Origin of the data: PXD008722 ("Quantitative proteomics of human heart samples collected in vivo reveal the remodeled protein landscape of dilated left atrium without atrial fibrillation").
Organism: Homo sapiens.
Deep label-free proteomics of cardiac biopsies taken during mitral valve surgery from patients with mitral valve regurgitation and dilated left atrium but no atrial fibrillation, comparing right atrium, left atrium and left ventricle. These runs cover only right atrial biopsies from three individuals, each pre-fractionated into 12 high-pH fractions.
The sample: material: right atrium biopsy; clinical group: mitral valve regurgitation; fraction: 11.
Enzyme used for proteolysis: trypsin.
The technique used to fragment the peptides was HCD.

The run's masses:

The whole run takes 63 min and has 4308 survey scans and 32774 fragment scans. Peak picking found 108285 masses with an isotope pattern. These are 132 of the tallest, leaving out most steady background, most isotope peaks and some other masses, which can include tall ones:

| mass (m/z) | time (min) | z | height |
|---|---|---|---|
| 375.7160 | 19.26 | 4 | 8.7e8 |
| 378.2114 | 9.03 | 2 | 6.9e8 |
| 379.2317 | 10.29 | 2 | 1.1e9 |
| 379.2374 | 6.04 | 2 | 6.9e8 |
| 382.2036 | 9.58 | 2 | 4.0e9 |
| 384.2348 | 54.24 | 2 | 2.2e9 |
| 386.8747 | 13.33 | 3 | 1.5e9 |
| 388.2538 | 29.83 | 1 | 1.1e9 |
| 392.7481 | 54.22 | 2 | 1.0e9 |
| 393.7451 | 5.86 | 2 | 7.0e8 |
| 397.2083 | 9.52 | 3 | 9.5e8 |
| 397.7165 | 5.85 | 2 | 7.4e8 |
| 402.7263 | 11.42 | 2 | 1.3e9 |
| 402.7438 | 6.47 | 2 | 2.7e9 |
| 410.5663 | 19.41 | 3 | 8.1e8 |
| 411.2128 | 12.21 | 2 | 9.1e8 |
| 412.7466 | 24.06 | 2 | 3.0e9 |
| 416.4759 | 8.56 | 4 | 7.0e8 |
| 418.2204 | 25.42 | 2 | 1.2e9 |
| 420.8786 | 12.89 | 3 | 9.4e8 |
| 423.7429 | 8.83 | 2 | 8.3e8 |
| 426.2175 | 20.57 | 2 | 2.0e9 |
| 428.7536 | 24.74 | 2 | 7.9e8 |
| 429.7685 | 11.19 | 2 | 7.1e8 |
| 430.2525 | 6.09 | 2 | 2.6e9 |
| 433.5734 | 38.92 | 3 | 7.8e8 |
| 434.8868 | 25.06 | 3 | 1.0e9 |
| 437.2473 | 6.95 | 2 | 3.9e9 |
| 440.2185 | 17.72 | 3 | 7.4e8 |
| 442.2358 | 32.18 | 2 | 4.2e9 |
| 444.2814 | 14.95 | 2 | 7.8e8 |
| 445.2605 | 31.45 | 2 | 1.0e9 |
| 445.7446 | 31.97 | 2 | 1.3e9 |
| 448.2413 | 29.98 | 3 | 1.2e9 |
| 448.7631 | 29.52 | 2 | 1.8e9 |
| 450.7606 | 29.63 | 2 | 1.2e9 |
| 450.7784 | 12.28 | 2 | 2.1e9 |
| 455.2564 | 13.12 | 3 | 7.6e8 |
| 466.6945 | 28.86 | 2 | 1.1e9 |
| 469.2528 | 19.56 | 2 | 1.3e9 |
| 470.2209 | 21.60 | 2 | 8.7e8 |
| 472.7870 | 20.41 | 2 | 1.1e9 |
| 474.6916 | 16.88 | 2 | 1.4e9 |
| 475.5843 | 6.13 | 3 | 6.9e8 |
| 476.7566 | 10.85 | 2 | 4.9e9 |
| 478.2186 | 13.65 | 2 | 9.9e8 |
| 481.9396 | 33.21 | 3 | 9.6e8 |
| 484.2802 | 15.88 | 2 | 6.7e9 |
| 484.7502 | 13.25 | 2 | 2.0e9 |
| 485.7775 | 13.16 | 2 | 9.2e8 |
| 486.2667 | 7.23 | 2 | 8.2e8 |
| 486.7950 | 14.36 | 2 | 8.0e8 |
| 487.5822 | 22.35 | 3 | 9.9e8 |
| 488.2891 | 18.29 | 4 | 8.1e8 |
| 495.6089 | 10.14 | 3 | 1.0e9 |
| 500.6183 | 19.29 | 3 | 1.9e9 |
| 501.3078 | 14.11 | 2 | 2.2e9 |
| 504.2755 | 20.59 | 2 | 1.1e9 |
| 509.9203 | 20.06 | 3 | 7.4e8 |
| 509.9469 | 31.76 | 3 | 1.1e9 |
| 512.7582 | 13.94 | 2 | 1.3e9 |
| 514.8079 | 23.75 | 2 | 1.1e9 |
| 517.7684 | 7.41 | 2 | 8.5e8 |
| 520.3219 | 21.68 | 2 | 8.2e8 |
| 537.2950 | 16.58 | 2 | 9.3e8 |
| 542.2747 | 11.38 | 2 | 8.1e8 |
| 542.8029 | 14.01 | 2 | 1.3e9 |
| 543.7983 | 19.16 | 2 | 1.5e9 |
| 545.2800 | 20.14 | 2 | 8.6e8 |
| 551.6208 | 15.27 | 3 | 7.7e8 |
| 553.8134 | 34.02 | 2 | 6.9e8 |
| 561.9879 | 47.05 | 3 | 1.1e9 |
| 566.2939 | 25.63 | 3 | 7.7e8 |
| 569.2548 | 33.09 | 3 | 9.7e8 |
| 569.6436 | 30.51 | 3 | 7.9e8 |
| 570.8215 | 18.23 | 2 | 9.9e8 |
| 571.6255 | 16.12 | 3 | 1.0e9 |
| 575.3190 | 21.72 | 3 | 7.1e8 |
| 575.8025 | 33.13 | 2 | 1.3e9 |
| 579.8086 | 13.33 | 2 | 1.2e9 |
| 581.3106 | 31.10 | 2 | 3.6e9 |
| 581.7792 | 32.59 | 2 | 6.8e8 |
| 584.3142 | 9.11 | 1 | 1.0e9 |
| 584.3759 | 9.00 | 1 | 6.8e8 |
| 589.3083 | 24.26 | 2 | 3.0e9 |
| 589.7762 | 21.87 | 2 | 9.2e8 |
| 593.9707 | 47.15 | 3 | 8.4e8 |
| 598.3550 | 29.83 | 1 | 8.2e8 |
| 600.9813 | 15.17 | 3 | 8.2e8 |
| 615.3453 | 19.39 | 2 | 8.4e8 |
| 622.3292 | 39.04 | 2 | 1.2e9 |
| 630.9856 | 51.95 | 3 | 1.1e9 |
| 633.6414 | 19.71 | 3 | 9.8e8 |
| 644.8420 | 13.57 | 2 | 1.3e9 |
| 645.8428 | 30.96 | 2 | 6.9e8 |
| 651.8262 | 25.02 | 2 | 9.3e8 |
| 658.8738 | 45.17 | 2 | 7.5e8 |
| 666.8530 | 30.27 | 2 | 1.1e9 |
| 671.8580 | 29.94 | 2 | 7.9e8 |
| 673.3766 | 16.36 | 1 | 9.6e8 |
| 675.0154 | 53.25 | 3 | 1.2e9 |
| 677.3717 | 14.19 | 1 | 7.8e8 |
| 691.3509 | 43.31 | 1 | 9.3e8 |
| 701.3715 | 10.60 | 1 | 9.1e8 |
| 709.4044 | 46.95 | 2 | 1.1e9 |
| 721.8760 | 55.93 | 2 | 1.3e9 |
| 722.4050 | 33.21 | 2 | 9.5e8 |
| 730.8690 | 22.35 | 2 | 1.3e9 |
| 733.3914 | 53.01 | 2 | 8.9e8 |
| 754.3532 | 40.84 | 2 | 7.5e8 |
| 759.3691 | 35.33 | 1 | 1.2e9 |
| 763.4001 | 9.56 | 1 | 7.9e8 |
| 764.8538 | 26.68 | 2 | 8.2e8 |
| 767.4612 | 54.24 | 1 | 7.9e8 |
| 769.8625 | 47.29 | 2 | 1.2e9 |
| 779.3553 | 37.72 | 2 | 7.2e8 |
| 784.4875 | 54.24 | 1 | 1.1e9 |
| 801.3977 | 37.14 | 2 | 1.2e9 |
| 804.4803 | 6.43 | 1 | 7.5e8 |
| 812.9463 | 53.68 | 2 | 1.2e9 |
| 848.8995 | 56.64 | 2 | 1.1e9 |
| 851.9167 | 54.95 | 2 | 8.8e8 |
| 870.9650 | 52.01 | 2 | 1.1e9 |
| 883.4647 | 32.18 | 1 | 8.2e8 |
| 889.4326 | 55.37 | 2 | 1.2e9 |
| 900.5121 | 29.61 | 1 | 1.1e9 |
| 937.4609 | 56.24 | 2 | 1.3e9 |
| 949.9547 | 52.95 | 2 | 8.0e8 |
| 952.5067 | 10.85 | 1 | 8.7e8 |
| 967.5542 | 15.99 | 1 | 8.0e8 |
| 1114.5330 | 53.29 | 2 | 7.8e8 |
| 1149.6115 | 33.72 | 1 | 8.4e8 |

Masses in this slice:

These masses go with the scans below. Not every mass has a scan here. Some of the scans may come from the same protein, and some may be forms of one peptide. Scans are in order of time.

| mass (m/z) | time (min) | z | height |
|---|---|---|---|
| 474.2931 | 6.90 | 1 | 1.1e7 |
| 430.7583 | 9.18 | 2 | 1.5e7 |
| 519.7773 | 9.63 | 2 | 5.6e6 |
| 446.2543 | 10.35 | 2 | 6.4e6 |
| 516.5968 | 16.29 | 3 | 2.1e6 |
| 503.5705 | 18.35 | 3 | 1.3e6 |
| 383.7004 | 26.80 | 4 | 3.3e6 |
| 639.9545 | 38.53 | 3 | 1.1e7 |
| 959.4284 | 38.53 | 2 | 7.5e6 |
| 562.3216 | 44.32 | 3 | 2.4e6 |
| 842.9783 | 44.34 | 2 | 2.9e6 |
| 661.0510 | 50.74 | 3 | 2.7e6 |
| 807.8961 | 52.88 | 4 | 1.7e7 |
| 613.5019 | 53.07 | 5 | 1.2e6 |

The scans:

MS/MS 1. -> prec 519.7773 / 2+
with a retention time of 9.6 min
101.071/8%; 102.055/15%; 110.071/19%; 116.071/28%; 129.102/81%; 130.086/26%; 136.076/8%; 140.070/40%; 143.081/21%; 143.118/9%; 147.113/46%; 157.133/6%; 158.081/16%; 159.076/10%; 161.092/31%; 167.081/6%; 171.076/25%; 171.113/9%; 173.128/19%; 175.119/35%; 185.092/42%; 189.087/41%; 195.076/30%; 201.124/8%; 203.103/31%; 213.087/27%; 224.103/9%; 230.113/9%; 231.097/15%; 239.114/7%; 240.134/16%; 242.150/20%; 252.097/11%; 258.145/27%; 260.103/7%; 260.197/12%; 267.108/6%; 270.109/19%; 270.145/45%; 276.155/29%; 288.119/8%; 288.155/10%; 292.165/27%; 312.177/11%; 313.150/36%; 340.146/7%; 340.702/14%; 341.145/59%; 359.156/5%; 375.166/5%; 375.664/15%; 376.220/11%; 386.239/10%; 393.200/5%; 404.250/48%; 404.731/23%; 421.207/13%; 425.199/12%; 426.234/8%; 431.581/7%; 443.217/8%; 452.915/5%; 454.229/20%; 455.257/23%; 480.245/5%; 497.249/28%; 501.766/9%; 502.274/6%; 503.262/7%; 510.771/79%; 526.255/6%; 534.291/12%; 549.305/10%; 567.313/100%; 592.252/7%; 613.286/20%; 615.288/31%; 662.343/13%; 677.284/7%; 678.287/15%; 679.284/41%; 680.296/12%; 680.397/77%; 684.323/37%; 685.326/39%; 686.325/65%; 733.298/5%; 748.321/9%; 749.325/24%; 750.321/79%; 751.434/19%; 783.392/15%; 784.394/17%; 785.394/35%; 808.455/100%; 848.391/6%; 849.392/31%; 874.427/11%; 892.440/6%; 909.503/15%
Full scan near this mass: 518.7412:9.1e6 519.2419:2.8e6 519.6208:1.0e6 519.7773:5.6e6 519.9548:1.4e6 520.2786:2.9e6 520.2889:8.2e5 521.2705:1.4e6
Possible sequences: {"ETGALYKEK": 0.99}
Protein: UDP-glucose:glycoprotein glucosyltransferase 1 (UGGT1, Q9NYU2)
Assignments:
102.06 a1
129.10 y1-H2O
130.09 y1-NH3
136.08 immonium Y
147.11 y1
203.10 a2
213.09 b2-H2O
230.11 int(TGA)
231.10 b2
242.15 int(GAL)
258.15 y2-H2O
270.11 b3-H2O
276.16 y2
288.12 b3
340.70 y5(2+)
341.15 b4-H2O
359.16 b4
376.22 y6(2+)
386.24 y3-H2O
404.25 y3
404.73 y7(2+)
421.21 int(YKE)
454.23 b5-H2O
455.26 y8(2+)
510.77 parent-H2O(2+)
534.29 int(LYKE)
549.31 y4-H2O
567.31 y4
680.40 y5
751.43 y6
808.46 y7
874.43 b8-H2O
892.44 b8
909.50 y8
Likely interfering peptide: STVASM[Oxidation]MHR, 2+, precursor 518.24. Ions: y1 175.12, b2 189.09, b3 288.16, y2 312.18, y3 443.22, y5 677.28, y6 748.32

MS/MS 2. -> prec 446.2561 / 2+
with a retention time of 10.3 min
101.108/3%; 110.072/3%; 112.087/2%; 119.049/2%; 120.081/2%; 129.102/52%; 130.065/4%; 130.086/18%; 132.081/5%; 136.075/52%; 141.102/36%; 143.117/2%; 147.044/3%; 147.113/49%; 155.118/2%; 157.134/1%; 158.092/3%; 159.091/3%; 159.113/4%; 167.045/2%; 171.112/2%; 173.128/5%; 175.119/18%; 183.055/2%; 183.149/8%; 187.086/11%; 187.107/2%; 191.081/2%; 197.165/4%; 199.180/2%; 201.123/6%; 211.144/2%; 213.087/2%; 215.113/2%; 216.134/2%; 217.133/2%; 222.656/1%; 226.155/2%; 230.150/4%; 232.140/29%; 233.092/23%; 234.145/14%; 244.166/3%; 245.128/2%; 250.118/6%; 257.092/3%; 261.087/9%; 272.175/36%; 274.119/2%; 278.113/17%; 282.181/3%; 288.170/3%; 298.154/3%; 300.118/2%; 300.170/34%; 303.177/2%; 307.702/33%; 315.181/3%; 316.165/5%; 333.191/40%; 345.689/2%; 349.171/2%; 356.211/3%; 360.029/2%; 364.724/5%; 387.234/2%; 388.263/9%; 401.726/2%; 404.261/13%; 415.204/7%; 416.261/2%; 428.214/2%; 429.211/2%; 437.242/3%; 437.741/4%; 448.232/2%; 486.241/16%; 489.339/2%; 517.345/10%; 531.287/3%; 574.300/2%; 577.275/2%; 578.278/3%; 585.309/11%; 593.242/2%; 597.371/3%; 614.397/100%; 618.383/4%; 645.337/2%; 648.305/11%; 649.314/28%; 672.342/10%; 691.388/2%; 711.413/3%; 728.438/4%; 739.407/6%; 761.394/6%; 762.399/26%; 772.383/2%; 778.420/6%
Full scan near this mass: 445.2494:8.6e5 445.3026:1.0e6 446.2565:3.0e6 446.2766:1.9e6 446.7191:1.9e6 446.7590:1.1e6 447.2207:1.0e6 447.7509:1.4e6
Possible sequences: {"YNPITKR": 0.98}
Protein: Aldehyde oxidase (AOX1, Q06278)
Assignments:
101.11 immonium K
112.09 immonium R-NH3
136.08 immonium Y
158.09 y1-NH3
175.12 y1
250.12 a2
261.09 b2-NH3
278.11 b2
307.70 y5(2+)
356.21 y6-NH3(2+)
364.72 y6(2+)
387.23 y3-NH3
404.26 y3
437.74 parent-NH3(2+)
517.35 y4
597.37 y5-NH3
614.40 y5
711.41 y6-NH3
728.44 y6

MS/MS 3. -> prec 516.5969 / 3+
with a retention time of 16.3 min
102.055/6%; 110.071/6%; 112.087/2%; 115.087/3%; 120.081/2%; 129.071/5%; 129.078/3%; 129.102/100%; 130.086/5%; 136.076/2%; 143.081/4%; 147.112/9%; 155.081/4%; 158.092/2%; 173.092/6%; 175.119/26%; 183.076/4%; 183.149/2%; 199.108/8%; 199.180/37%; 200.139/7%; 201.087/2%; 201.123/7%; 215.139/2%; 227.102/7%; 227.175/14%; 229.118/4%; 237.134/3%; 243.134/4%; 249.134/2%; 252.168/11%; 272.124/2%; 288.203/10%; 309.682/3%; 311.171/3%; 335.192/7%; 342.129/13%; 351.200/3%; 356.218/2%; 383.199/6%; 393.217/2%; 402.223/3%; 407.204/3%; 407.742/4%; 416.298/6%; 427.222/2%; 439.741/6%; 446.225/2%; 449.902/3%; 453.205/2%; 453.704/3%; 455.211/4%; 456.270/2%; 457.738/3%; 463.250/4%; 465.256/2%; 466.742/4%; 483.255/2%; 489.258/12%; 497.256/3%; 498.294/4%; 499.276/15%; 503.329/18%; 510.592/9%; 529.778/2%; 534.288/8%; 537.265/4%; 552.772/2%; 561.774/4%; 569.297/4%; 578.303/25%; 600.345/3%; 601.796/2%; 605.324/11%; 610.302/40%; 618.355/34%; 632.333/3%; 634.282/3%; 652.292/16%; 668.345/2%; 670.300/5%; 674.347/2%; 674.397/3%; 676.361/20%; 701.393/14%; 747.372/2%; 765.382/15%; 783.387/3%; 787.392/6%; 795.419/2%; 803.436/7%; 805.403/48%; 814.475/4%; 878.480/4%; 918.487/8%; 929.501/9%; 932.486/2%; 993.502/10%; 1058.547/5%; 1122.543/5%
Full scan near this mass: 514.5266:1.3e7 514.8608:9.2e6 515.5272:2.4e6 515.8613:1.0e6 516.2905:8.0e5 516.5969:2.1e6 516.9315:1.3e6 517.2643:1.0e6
Possible sequences: {"EAKPEDLM[Oxidation]DSKLR": 0.99}
Protein: Vesicle-associated membrane protein-associated protein B/C (VAPB, O95292)
Assignments:
102.06 a1
112.09 immonium R-NH3
158.09 y1-NH3
173.09 a2
175.12 y1
183.08 b2-H2O
200.14 y3-NH3(2+)
201.09 b2
252.17 y4(2+)
288.20 y2
309.68 y5(2+)
311.17 b3-H2O
342.13 int(PED)
351.20 y6-CH4SO(2+)
383.20 y6(2+)
407.20 y10(3+)
407.74 y7-CH4SO(2+)
416.30 y3
439.74 y7(2+)
449.90 y11(3+)
455.21 int(PEDL)
465.26 y8-CH4SO(2+)
497.26 y8(2+)
503.33 y4
510.59 parent-H2O(3+)
529.78 y9-CH4SO(2+)
537.27 b5-H2O
552.77 y9-H2O(2+)
561.77 y9(2+)
578.30 y10-CH4SO(2+)
600.35 y5-H2O
610.30 y10(2+)
618.36 y5
652.29 b6-H2O
670.30 b6
674.35 y11(2+)
701.39 y6-CH4SO
783.39 b7
814.48 y7-CH4SO
878.48 y7
929.50 y8-CH4SO
993.50 y8
1058.55 y9-CH4SO
1122.54 y9

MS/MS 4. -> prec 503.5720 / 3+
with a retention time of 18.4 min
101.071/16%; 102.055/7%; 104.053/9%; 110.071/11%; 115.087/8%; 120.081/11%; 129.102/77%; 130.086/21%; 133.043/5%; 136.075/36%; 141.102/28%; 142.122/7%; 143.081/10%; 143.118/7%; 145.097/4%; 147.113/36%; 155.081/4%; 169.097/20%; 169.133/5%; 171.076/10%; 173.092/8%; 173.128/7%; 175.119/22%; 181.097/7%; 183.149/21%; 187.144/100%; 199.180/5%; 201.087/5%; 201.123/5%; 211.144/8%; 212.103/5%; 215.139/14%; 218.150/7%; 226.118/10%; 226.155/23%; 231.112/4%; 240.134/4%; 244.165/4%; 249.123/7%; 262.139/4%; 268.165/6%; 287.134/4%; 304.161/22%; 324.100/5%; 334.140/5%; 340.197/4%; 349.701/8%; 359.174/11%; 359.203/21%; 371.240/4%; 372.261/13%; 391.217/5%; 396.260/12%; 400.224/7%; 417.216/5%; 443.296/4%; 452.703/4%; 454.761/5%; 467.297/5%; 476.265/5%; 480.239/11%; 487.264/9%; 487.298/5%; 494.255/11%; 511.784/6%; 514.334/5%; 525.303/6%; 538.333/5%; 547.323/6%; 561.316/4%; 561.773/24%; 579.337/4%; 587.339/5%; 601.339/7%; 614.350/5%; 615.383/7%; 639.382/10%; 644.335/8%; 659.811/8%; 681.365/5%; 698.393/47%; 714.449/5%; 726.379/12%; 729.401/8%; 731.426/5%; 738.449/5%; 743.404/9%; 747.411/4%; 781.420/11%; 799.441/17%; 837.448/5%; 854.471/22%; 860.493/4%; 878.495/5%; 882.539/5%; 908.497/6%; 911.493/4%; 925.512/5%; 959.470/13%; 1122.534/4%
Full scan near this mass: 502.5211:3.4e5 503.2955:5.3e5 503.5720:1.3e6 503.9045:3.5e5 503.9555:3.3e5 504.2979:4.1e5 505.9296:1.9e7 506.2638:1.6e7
Possible sequences: {"SMS[Dehydrated]VYC[Carbamidomethyl]TPNKPSR": 0.45, "S[Dehydrated]MSVYC[Carbamidomethyl]TPNKPSR": 0.45}
Same sequence; the site is what is uncertain.
Protein: Sarcoplasmic/endoplasmic reticulum calcium ATPase 2 (ATP2A2, P16615)
Assignments (best match):
104.05 immonium M
133.04 immonium C(cam)
136.08 immonium Y
175.12 y1
340.20 int(PNK)
349.70 y6(2+)
359.20 y3
391.22 y7-H2O(2+)
400.22 y7(2+)
480.24 y8(2+)
487.30 y4
561.77 y9(2+)
601.34 y5
681.37 y6-NH3
698.39 y6
799.44 y7
959.47 y8
1122.53 y9

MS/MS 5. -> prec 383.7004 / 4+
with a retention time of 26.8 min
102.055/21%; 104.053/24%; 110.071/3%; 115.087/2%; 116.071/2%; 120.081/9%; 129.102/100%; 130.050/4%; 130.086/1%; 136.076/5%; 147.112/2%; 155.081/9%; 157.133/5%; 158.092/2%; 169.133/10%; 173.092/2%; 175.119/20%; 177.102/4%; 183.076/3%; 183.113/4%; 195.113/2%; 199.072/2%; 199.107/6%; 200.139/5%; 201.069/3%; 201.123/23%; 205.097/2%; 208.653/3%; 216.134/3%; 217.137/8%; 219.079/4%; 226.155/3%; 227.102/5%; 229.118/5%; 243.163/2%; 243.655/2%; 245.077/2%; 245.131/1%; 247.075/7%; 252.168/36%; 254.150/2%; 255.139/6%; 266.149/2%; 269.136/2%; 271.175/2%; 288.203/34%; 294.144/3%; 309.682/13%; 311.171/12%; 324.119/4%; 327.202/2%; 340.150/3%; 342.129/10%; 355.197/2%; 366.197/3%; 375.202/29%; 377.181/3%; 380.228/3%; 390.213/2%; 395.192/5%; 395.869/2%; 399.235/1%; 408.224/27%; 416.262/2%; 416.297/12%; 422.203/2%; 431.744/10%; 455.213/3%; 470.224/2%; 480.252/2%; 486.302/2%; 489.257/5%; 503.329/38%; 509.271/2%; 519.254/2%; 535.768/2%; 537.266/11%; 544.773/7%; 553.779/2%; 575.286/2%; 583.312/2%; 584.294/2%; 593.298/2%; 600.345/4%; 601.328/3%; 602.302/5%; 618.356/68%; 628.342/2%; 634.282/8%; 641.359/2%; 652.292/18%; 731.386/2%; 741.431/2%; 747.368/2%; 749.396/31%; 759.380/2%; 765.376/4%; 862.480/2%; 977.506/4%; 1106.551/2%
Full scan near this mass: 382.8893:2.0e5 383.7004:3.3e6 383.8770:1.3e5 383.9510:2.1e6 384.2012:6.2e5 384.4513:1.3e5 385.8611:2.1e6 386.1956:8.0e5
Compared with scan 3, this peptide measures about 16.00 Da lighter. Shared peaks include scan 3's y1, y2, y3, y4, y4(2+), y5 and y5(2+). Moved by the same mass, divided by the ion's charge: scan 3's y6(2+) to 375.20, y7 to 862.48, y7(2+) to 431.74, y8 to 977.51, y8(2+) to 489.26.
Possible sequences: {"EAKPEDLMDSKLR": 0.99}
Protein: Vesicle-associated membrane protein-associated protein B/C (VAPB, O95292)
Assignments:
102.06 a1
104.05 immonium M
158.09 y1-NH3
173.09 a2
175.12 y1
183.08 b2-H2O
199.11 int(PE-CO)
200.14 y3-NH3(2+)
201.12 int(DL-CO)
208.65 y3(2+)
216.13 int(SK)
217.14 int(LM-CO)
219.08 int(MD-CO)
226.16 int(KP)
227.10 int(PE)
229.12 int(DL)
243.16 y4-H2O(2+)
243.66 y4-NH3(2+)
245.08 int(ED)
245.13 int(LM)
247.08 int(MD)
252.17 y4(2+)
269.14 b5-H2O(2+)
271.18 y2-NH3
288.20 y2
309.68 y5(2+)
311.17 b3-H2O
324.12 int(PED-H2O)
342.13 int(PED)
355.20 int(KPE)
366.20 y6-H2O(2+)
375.20 y6(2+)
408.22 b4-H2O
416.30 y3
431.74 y7(2+)
455.21 int(PEDL)
470.22 int(KPED)
480.25 y8-H2O(2+)
486.30 y4-NH3
489.26 y8(2+)
503.33 y4
537.27 b5-H2O
544.77 y9-H2O(2+)
553.78 y9(2+)
593.30 y10-H2O(2+)
600.35 y5-H2O
601.33 y5-NH3
602.30 y10(2+)
618.36 y5
652.29 b6-H2O
731.39 y6-H2O
749.40 y6
765.38 b7-H2O
862.48 y7
977.51 y8
1106.55 y9

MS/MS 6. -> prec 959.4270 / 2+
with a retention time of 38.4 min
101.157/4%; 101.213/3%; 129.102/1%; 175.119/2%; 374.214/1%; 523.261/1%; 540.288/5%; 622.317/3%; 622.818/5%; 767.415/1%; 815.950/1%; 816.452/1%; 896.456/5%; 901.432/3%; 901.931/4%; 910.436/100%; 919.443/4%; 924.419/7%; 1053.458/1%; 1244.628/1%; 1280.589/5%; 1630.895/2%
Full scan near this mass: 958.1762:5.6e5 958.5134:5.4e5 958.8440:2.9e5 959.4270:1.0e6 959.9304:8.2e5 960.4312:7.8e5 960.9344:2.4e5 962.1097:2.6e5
Possible sequences: {"AFTGREFDELNPS[Phospho]AQR": 0.90}
Protein: Sarcoplasmic/endoplasmic reticulum calcium ATPase 2 (ATP2A2, P16615)
Assignments:
175.12 y1
374.21 y3
540.29 y5-H3PO4
767.42 y7-H3PO4
896.46 y8-H3PO4
910.44 parent-H3PO4(2+)
924.42 b8
1053.46 b9
1280.59 b11

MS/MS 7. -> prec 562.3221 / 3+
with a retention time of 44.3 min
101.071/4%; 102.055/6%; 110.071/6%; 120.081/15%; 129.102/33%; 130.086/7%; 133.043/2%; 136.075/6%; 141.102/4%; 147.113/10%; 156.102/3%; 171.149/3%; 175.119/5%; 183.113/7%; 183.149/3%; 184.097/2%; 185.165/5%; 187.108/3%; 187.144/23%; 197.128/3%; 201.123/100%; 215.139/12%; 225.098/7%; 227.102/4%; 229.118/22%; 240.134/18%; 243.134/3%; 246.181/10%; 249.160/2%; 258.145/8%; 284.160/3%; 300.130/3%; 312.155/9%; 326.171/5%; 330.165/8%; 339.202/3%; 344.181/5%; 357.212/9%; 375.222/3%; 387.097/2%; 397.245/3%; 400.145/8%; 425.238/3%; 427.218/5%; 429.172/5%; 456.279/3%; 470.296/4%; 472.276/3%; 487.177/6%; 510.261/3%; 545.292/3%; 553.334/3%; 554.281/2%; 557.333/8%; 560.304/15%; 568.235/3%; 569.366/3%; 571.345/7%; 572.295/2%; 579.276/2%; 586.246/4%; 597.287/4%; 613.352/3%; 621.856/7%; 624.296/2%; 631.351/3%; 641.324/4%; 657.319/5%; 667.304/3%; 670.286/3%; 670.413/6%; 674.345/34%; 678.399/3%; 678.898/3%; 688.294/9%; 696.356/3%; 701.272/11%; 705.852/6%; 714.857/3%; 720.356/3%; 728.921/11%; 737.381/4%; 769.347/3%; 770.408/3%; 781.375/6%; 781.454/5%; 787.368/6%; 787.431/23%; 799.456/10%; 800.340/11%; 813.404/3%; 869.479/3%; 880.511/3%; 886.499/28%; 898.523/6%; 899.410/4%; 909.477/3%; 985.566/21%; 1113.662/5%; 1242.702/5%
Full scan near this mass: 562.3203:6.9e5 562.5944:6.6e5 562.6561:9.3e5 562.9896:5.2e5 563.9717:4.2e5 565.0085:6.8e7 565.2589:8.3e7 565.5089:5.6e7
Possible sequences: {"DLTIEKVVINGQEVK": 0.99}
Protein: Leukotriene A-4 hydrolase (LTA4H, P09960)
Assignments:
101.07 immonium Q
102.06 immonium E
129.10 y1-H2O
130.09 y1-NH3
147.11 y1
187.14 int(LT-CO)
197.13 int(LT-H2O)
201.12 a2
215.14 int(LT)
229.12 b2
240.13 int(EK-H2O)
243.13 int(IE)
246.18 y2
258.15 int(EK)
300.13 int(NGQ)
312.16 b3-H2O
326.17 int(TIE-H2O)
330.17 b3
344.18 int(TIE)
357.21 y3-H2O
375.22 y3
425.24 b4-H2O
429.17 int(NGQE)
456.28 int(EKVV)
470.30 int(IEKV)
472.28 int(TIEK)
554.28 b5-H2O
557.33 y10(2+)
560.30 y5
572.30 b5
621.86 y11(2+)
657.32 y6-NH3
674.35 y6
678.40 y12(2+)
678.90 y12(2+) M+1
728.92 y13(2+)
770.41 y7-NH3
787.43 y7
799.46 b7
869.48 y8-NH3
880.51 b8-H2O
886.50 y8
898.52 b8
985.57 y9
1113.66 y10
1242.70 y11

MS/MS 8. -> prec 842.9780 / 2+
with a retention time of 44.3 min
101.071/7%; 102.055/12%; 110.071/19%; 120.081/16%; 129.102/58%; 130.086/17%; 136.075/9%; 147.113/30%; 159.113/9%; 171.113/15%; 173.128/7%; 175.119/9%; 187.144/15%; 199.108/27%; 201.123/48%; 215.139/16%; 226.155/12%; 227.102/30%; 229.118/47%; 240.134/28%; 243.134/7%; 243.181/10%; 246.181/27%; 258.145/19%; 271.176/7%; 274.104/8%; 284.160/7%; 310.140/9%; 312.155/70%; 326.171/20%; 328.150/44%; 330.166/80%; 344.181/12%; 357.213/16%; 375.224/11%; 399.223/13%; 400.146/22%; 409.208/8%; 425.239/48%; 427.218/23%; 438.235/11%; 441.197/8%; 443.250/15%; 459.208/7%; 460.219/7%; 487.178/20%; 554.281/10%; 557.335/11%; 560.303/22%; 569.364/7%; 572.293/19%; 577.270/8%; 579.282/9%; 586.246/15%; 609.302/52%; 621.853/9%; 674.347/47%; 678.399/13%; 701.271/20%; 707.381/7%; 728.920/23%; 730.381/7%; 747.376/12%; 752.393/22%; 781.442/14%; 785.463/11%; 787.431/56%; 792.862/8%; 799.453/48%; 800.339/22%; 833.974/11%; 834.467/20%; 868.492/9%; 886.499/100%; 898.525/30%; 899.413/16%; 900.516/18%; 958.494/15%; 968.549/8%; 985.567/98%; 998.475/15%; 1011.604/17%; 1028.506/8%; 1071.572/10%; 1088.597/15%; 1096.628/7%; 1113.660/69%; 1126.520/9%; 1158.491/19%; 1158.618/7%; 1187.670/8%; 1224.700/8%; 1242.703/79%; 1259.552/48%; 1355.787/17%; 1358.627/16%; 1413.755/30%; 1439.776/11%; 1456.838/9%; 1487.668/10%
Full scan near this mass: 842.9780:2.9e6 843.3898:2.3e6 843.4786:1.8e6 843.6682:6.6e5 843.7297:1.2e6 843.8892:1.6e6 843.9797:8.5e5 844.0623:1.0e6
The same neutral mass as scan 7, in a different charge state and at about the same time. The peaks in common include scan 7's y8, y9, y10, y10(2+), y11, y11(2+), y12(2+) and y13(2+).
Possible sequences: {"DLTIEKVVINGQEVK": 0.99}
Protein: Leukotriene A-4 hydrolase (LTA4H, P09960)
Assignments:
101.07 immonium Q
102.06 immonium E
129.10 y1-H2O
130.09 y1-NH3
147.11 y1
187.14 int(LT-CO)
201.12 a2
215.14 int(LT)
229.12 b2
240.13 int(EK-H2O)
243.13 int(IE)
246.18 y2
258.15 int(EK)
312.16 b3-H2O
326.17 int(TIE-H2O)
330.17 b3
344.18 int(TIE)
357.21 y3-H2O
375.22 y3
425.24 b4-H2O
443.25 b4
554.28 b5-H2O
557.34 y10(2+)
560.30 y5
572.29 b5
621.85 y11(2+)
674.35 y6
678.40 y12(2+)
728.92 y13(2+)
781.44 b7-H2O
785.46 y14(2+)
787.43 y7
799.45 b7
833.97 parent-H2O(2+)
834.47 parent-NH3(2+)
868.49 y8-H2O
886.50 y8
898.53 b8
968.55 y9-NH3
985.57 y9
1011.60 b9
1096.63 y10-NH3
1113.66 y10
1224.70 y11-H2O
1242.70 y11
1355.79 y12
1439.78 b13
1456.84 y13

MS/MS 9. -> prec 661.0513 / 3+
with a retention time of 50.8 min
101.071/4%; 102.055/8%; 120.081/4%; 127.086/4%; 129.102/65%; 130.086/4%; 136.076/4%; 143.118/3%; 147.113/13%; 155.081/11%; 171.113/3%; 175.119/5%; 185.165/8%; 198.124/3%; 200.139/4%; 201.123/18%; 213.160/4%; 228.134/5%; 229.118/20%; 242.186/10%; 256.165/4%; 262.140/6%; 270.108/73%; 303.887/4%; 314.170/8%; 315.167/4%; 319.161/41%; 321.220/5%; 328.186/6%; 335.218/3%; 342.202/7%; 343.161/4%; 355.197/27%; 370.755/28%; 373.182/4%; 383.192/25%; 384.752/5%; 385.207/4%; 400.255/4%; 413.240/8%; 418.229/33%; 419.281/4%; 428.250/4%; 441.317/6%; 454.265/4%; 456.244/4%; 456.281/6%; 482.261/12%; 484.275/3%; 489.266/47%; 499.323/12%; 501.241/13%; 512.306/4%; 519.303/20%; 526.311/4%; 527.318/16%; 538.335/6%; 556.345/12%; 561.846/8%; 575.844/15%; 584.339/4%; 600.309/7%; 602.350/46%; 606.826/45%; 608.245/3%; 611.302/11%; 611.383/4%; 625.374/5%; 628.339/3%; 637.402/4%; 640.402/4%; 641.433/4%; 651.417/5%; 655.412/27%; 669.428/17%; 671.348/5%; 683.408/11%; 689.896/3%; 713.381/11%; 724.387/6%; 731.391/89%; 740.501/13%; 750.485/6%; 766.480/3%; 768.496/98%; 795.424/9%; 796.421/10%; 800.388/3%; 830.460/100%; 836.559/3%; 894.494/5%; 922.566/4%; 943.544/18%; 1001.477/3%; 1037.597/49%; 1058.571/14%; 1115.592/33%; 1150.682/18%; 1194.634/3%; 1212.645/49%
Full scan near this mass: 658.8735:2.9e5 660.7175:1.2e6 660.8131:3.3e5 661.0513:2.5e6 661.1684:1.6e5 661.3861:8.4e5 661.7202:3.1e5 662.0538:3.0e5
Possible sequences: {"IKAKDIVPGDIVEIAVGDK via the M+1 peak": 0.99}
Protein: Sarcoplasmic/endoplasmic reticulum calcium ATPase 2 (ATP2A2, P16615)
Assignments:
102.06 immonium E
127.09 int(PG-CO)
129.10 y1-H2O
130.09 y1-NH3
143.12 int(AV-CO)
147.11 y1
155.08 int(PG)
171.11 int(AV)
185.17 int(IV-CO)
200.14 int(KA)
201.12 int(DI-CO)
213.16 int(IV)
228.13 int(AVG)
229.12 int(DI)
242.19 b2
262.14 y2
270.11 int(PGD)
314.17 int(EIA)
315.17 int(AKD)
319.16 y3
328.19 int(DIV)
335.22 b6(2+)
342.20 int(IVE)
343.16 int(AVGD)
383.19 int(PGDI)
384.75 b7(2+)
385.21 int(GDIV)
413.24 int(VEIA)
418.23 y4
428.25 int(AKDI)
441.32 b4
456.28 int(KDIV)
482.26 int(PGDIV)
489.27 y5
519.30 b10(2+)
538.34 b5-H2O
556.35 b5
575.84 b11(2+)
584.34 y6-H2O
602.35 y6
606.83 y12(2+)
611.30 int(PGDIVE)
625.37 b12(2+)
641.43 a6
651.42 b6-H2O
669.43 b6
689.90 b13(2+)
713.38 y7-H2O
731.39 y7
740.50 a7
750.49 b7-H2O
768.50 b7
830.46 y8
922.57 b9
943.54 y9
1037.60 b10
1058.57 y10
1115.59 y11
1150.68 b11
1194.63 y12-H2O
1212.65 y12

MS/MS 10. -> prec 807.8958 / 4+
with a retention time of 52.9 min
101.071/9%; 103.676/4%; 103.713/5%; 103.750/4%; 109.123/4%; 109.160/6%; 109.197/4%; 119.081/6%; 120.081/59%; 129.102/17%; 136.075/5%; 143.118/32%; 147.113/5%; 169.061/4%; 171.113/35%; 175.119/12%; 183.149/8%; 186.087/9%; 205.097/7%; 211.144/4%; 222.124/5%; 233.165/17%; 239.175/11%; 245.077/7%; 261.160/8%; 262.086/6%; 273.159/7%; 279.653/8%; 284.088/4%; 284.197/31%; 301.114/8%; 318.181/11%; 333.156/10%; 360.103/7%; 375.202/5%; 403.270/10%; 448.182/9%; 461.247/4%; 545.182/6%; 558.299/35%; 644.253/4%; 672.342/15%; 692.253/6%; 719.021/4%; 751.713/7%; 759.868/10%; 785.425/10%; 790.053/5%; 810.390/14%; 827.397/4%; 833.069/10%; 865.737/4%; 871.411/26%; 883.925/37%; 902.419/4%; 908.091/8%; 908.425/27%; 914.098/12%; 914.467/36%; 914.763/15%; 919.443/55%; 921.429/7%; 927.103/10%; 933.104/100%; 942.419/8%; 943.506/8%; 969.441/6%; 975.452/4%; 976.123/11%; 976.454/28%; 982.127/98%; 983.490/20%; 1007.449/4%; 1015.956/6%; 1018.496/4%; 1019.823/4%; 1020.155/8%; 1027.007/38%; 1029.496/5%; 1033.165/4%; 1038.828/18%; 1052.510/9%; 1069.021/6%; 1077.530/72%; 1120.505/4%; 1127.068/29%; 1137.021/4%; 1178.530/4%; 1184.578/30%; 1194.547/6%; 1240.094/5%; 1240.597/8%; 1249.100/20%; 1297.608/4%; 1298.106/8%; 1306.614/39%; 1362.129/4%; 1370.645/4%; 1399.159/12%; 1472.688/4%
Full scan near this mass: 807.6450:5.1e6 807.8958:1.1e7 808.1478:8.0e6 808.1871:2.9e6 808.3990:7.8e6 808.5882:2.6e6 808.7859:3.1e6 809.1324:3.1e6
Possible sequences: {"IGIFGQDEDVTSKAFTGREFDELNPSAQR via the M+1 peak": 0.99}
Protein: Sarcoplasmic/endoplasmic reticulum calcium ATPase 2 (ATP2A2, P16615)
Assignments:
101.07 immonium Q
120.08 immonium F
143.12 a2
171.11 b2
175.12 y1
186.09 int(GQ)
205.10 int(FG)
222.12 y4-H2O(2+)
233.17 int(IF-CO)
245.08 int(DE)
261.16 int(IF)
279.65 y5(2+)
284.20 b3
301.11 int(GQD)
318.18 int(GIF)
333.16 int(FGQ)
360.10 int(DED)
375.20 int(GIFG)
448.18 int(FGQD)
461.25 y4
558.30 y5
672.34 y6
751.71 y20(3+)
759.87 y13(2+)
785.43 y7
790.05 y21(3+)
810.39 y14(2+)
833.07 y22(3+)
871.41 y23(3+)
883.93 b17(2+)
914.10 y24(3+)
914.47 y8
919.44 y16(2+)
933.10 y25(3+)
982.13 y26(3+)
983.49 y17(2+)
1018.50 b28(3+)
1019.82 y27(3+)
1020.16 y27(3+) M+1
1027.01 y18(2+)
1029.50 y9
1038.83 y28(3+)
1069.02 y19-NH3(2+)
1077.53 y19(2+)
1127.07 y20(2+)
1184.58 y21(2+)
1240.09 y22-H2O(2+)
1240.60 y22-NH3(2+)
1249.10 y22(2+)
1297.61 y23-H2O(2+)
1298.11 y23-NH3(2+)
1306.61 y23(2+)
1362.13 y24-NH3(2+)
1370.65 y24(2+)
1399.16 y25(2+)
1472.69 y26(2+)

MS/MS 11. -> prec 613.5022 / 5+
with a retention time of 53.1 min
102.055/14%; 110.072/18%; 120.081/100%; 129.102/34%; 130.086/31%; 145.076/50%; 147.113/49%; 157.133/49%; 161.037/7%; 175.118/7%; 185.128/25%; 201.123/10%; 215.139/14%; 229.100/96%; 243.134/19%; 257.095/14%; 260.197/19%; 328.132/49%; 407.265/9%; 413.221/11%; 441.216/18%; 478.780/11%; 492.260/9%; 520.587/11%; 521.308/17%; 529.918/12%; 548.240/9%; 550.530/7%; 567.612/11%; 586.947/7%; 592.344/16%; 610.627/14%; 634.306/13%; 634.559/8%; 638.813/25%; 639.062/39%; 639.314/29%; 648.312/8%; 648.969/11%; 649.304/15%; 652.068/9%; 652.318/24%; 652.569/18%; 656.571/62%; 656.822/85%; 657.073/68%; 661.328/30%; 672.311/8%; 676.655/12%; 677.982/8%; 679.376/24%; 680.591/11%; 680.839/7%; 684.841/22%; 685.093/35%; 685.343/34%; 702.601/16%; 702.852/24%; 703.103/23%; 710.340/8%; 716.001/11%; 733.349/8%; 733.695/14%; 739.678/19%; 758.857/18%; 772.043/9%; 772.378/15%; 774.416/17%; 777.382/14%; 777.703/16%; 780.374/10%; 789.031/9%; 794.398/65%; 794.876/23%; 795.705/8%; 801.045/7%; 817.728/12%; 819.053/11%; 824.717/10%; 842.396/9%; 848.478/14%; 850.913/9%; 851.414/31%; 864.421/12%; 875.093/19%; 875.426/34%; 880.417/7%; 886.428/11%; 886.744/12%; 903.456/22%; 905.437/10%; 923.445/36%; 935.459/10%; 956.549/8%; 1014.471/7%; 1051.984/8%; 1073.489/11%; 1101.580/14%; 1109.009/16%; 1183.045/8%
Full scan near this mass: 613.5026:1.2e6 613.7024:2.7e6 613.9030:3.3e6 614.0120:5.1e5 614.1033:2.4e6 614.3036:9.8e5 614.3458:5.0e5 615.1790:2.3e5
Possible sequences: {"C[Pyro-carbamidomethyl]LALATHDNPLRREEMHLEDSANFIK": 0.75}
Protein: Sarcoplasmic/endoplasmic reticulum calcium ATPase 2 (ATP2A2, P16615), if the peptide is right
Assignments:
102.06 immonium E
110.07 immonium H
120.08 immonium F
129.10 y1-H2O
130.09 y1-NH3
147.11 y1
229.10 a2
257.10 b2
260.20 y2
328.13 b3
407.27 y3
413.22 a4
441.22 b4
521.31 y4
592.34 y5
676.66 b17(3+)
679.38 y6
733.70 y18(3+)
772.04 y19(3+)
772.38 y19(3+) M+1
777.38 y7-NH3
794.40 y7
795.71 b20(3+)
817.73 y20(3+)
824.72 b21(3+)
850.91 y14-H2O(2+)
851.41 y21(3+)
875.09 y22(3+)
875.43 y22(3+) M+1
905.44 y8-H2O
923.45 y8
1014.47 b17(2+)

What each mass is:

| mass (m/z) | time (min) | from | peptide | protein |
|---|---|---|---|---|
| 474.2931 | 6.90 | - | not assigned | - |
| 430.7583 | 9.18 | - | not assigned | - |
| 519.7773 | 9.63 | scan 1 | ETGALYKEK | UGGT1 |
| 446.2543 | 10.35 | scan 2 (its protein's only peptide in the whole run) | YNPITKR | AOX1 (rests on one peptide) |
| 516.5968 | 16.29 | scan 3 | EAKPEDLM[Oxidation]DSKLR | VAPB |
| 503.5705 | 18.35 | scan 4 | SMS[Dehydrated]VYC[Carbamidomethyl]TPNKPSR (site uncertain) | ATP2A2 |
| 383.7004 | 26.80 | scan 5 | EAKPEDLMDSKLR | VAPB |
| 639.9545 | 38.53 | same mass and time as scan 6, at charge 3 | AFTGREFDELNPS[Phospho]AQR | ATP2A2 |
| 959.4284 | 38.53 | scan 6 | AFTGREFDELNPS[Phospho]AQR | ATP2A2 |
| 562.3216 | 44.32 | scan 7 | DLTIEKVVINGQEVK | LTA4H |
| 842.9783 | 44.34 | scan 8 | DLTIEKVVINGQEVK | LTA4H |
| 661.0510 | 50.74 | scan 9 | IKAKDIVPGDIVEIAVGDK via the M+1 peak | ATP2A2 |
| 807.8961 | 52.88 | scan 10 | IGIFGQDEDVTSKAFTGREFDELNPSAQR via the M+1 peak | ATP2A2 |
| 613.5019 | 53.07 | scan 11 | C[Pyro-carbamidomethyl]LALATHDNPLRREEMHLEDSANFIK (uncertain) | ATP2A2, if the peptide is right |

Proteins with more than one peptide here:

- Scans 4, 6, 9 and 10: 4 peptides of Sarcoplasmic/endoplasmic reticulum calcium ATPase 2 (ATP2A2, P16615). These scans cover residues 140-158, 493-505 and 638-666 of its 1042 residues. Scan 11 may belong here too.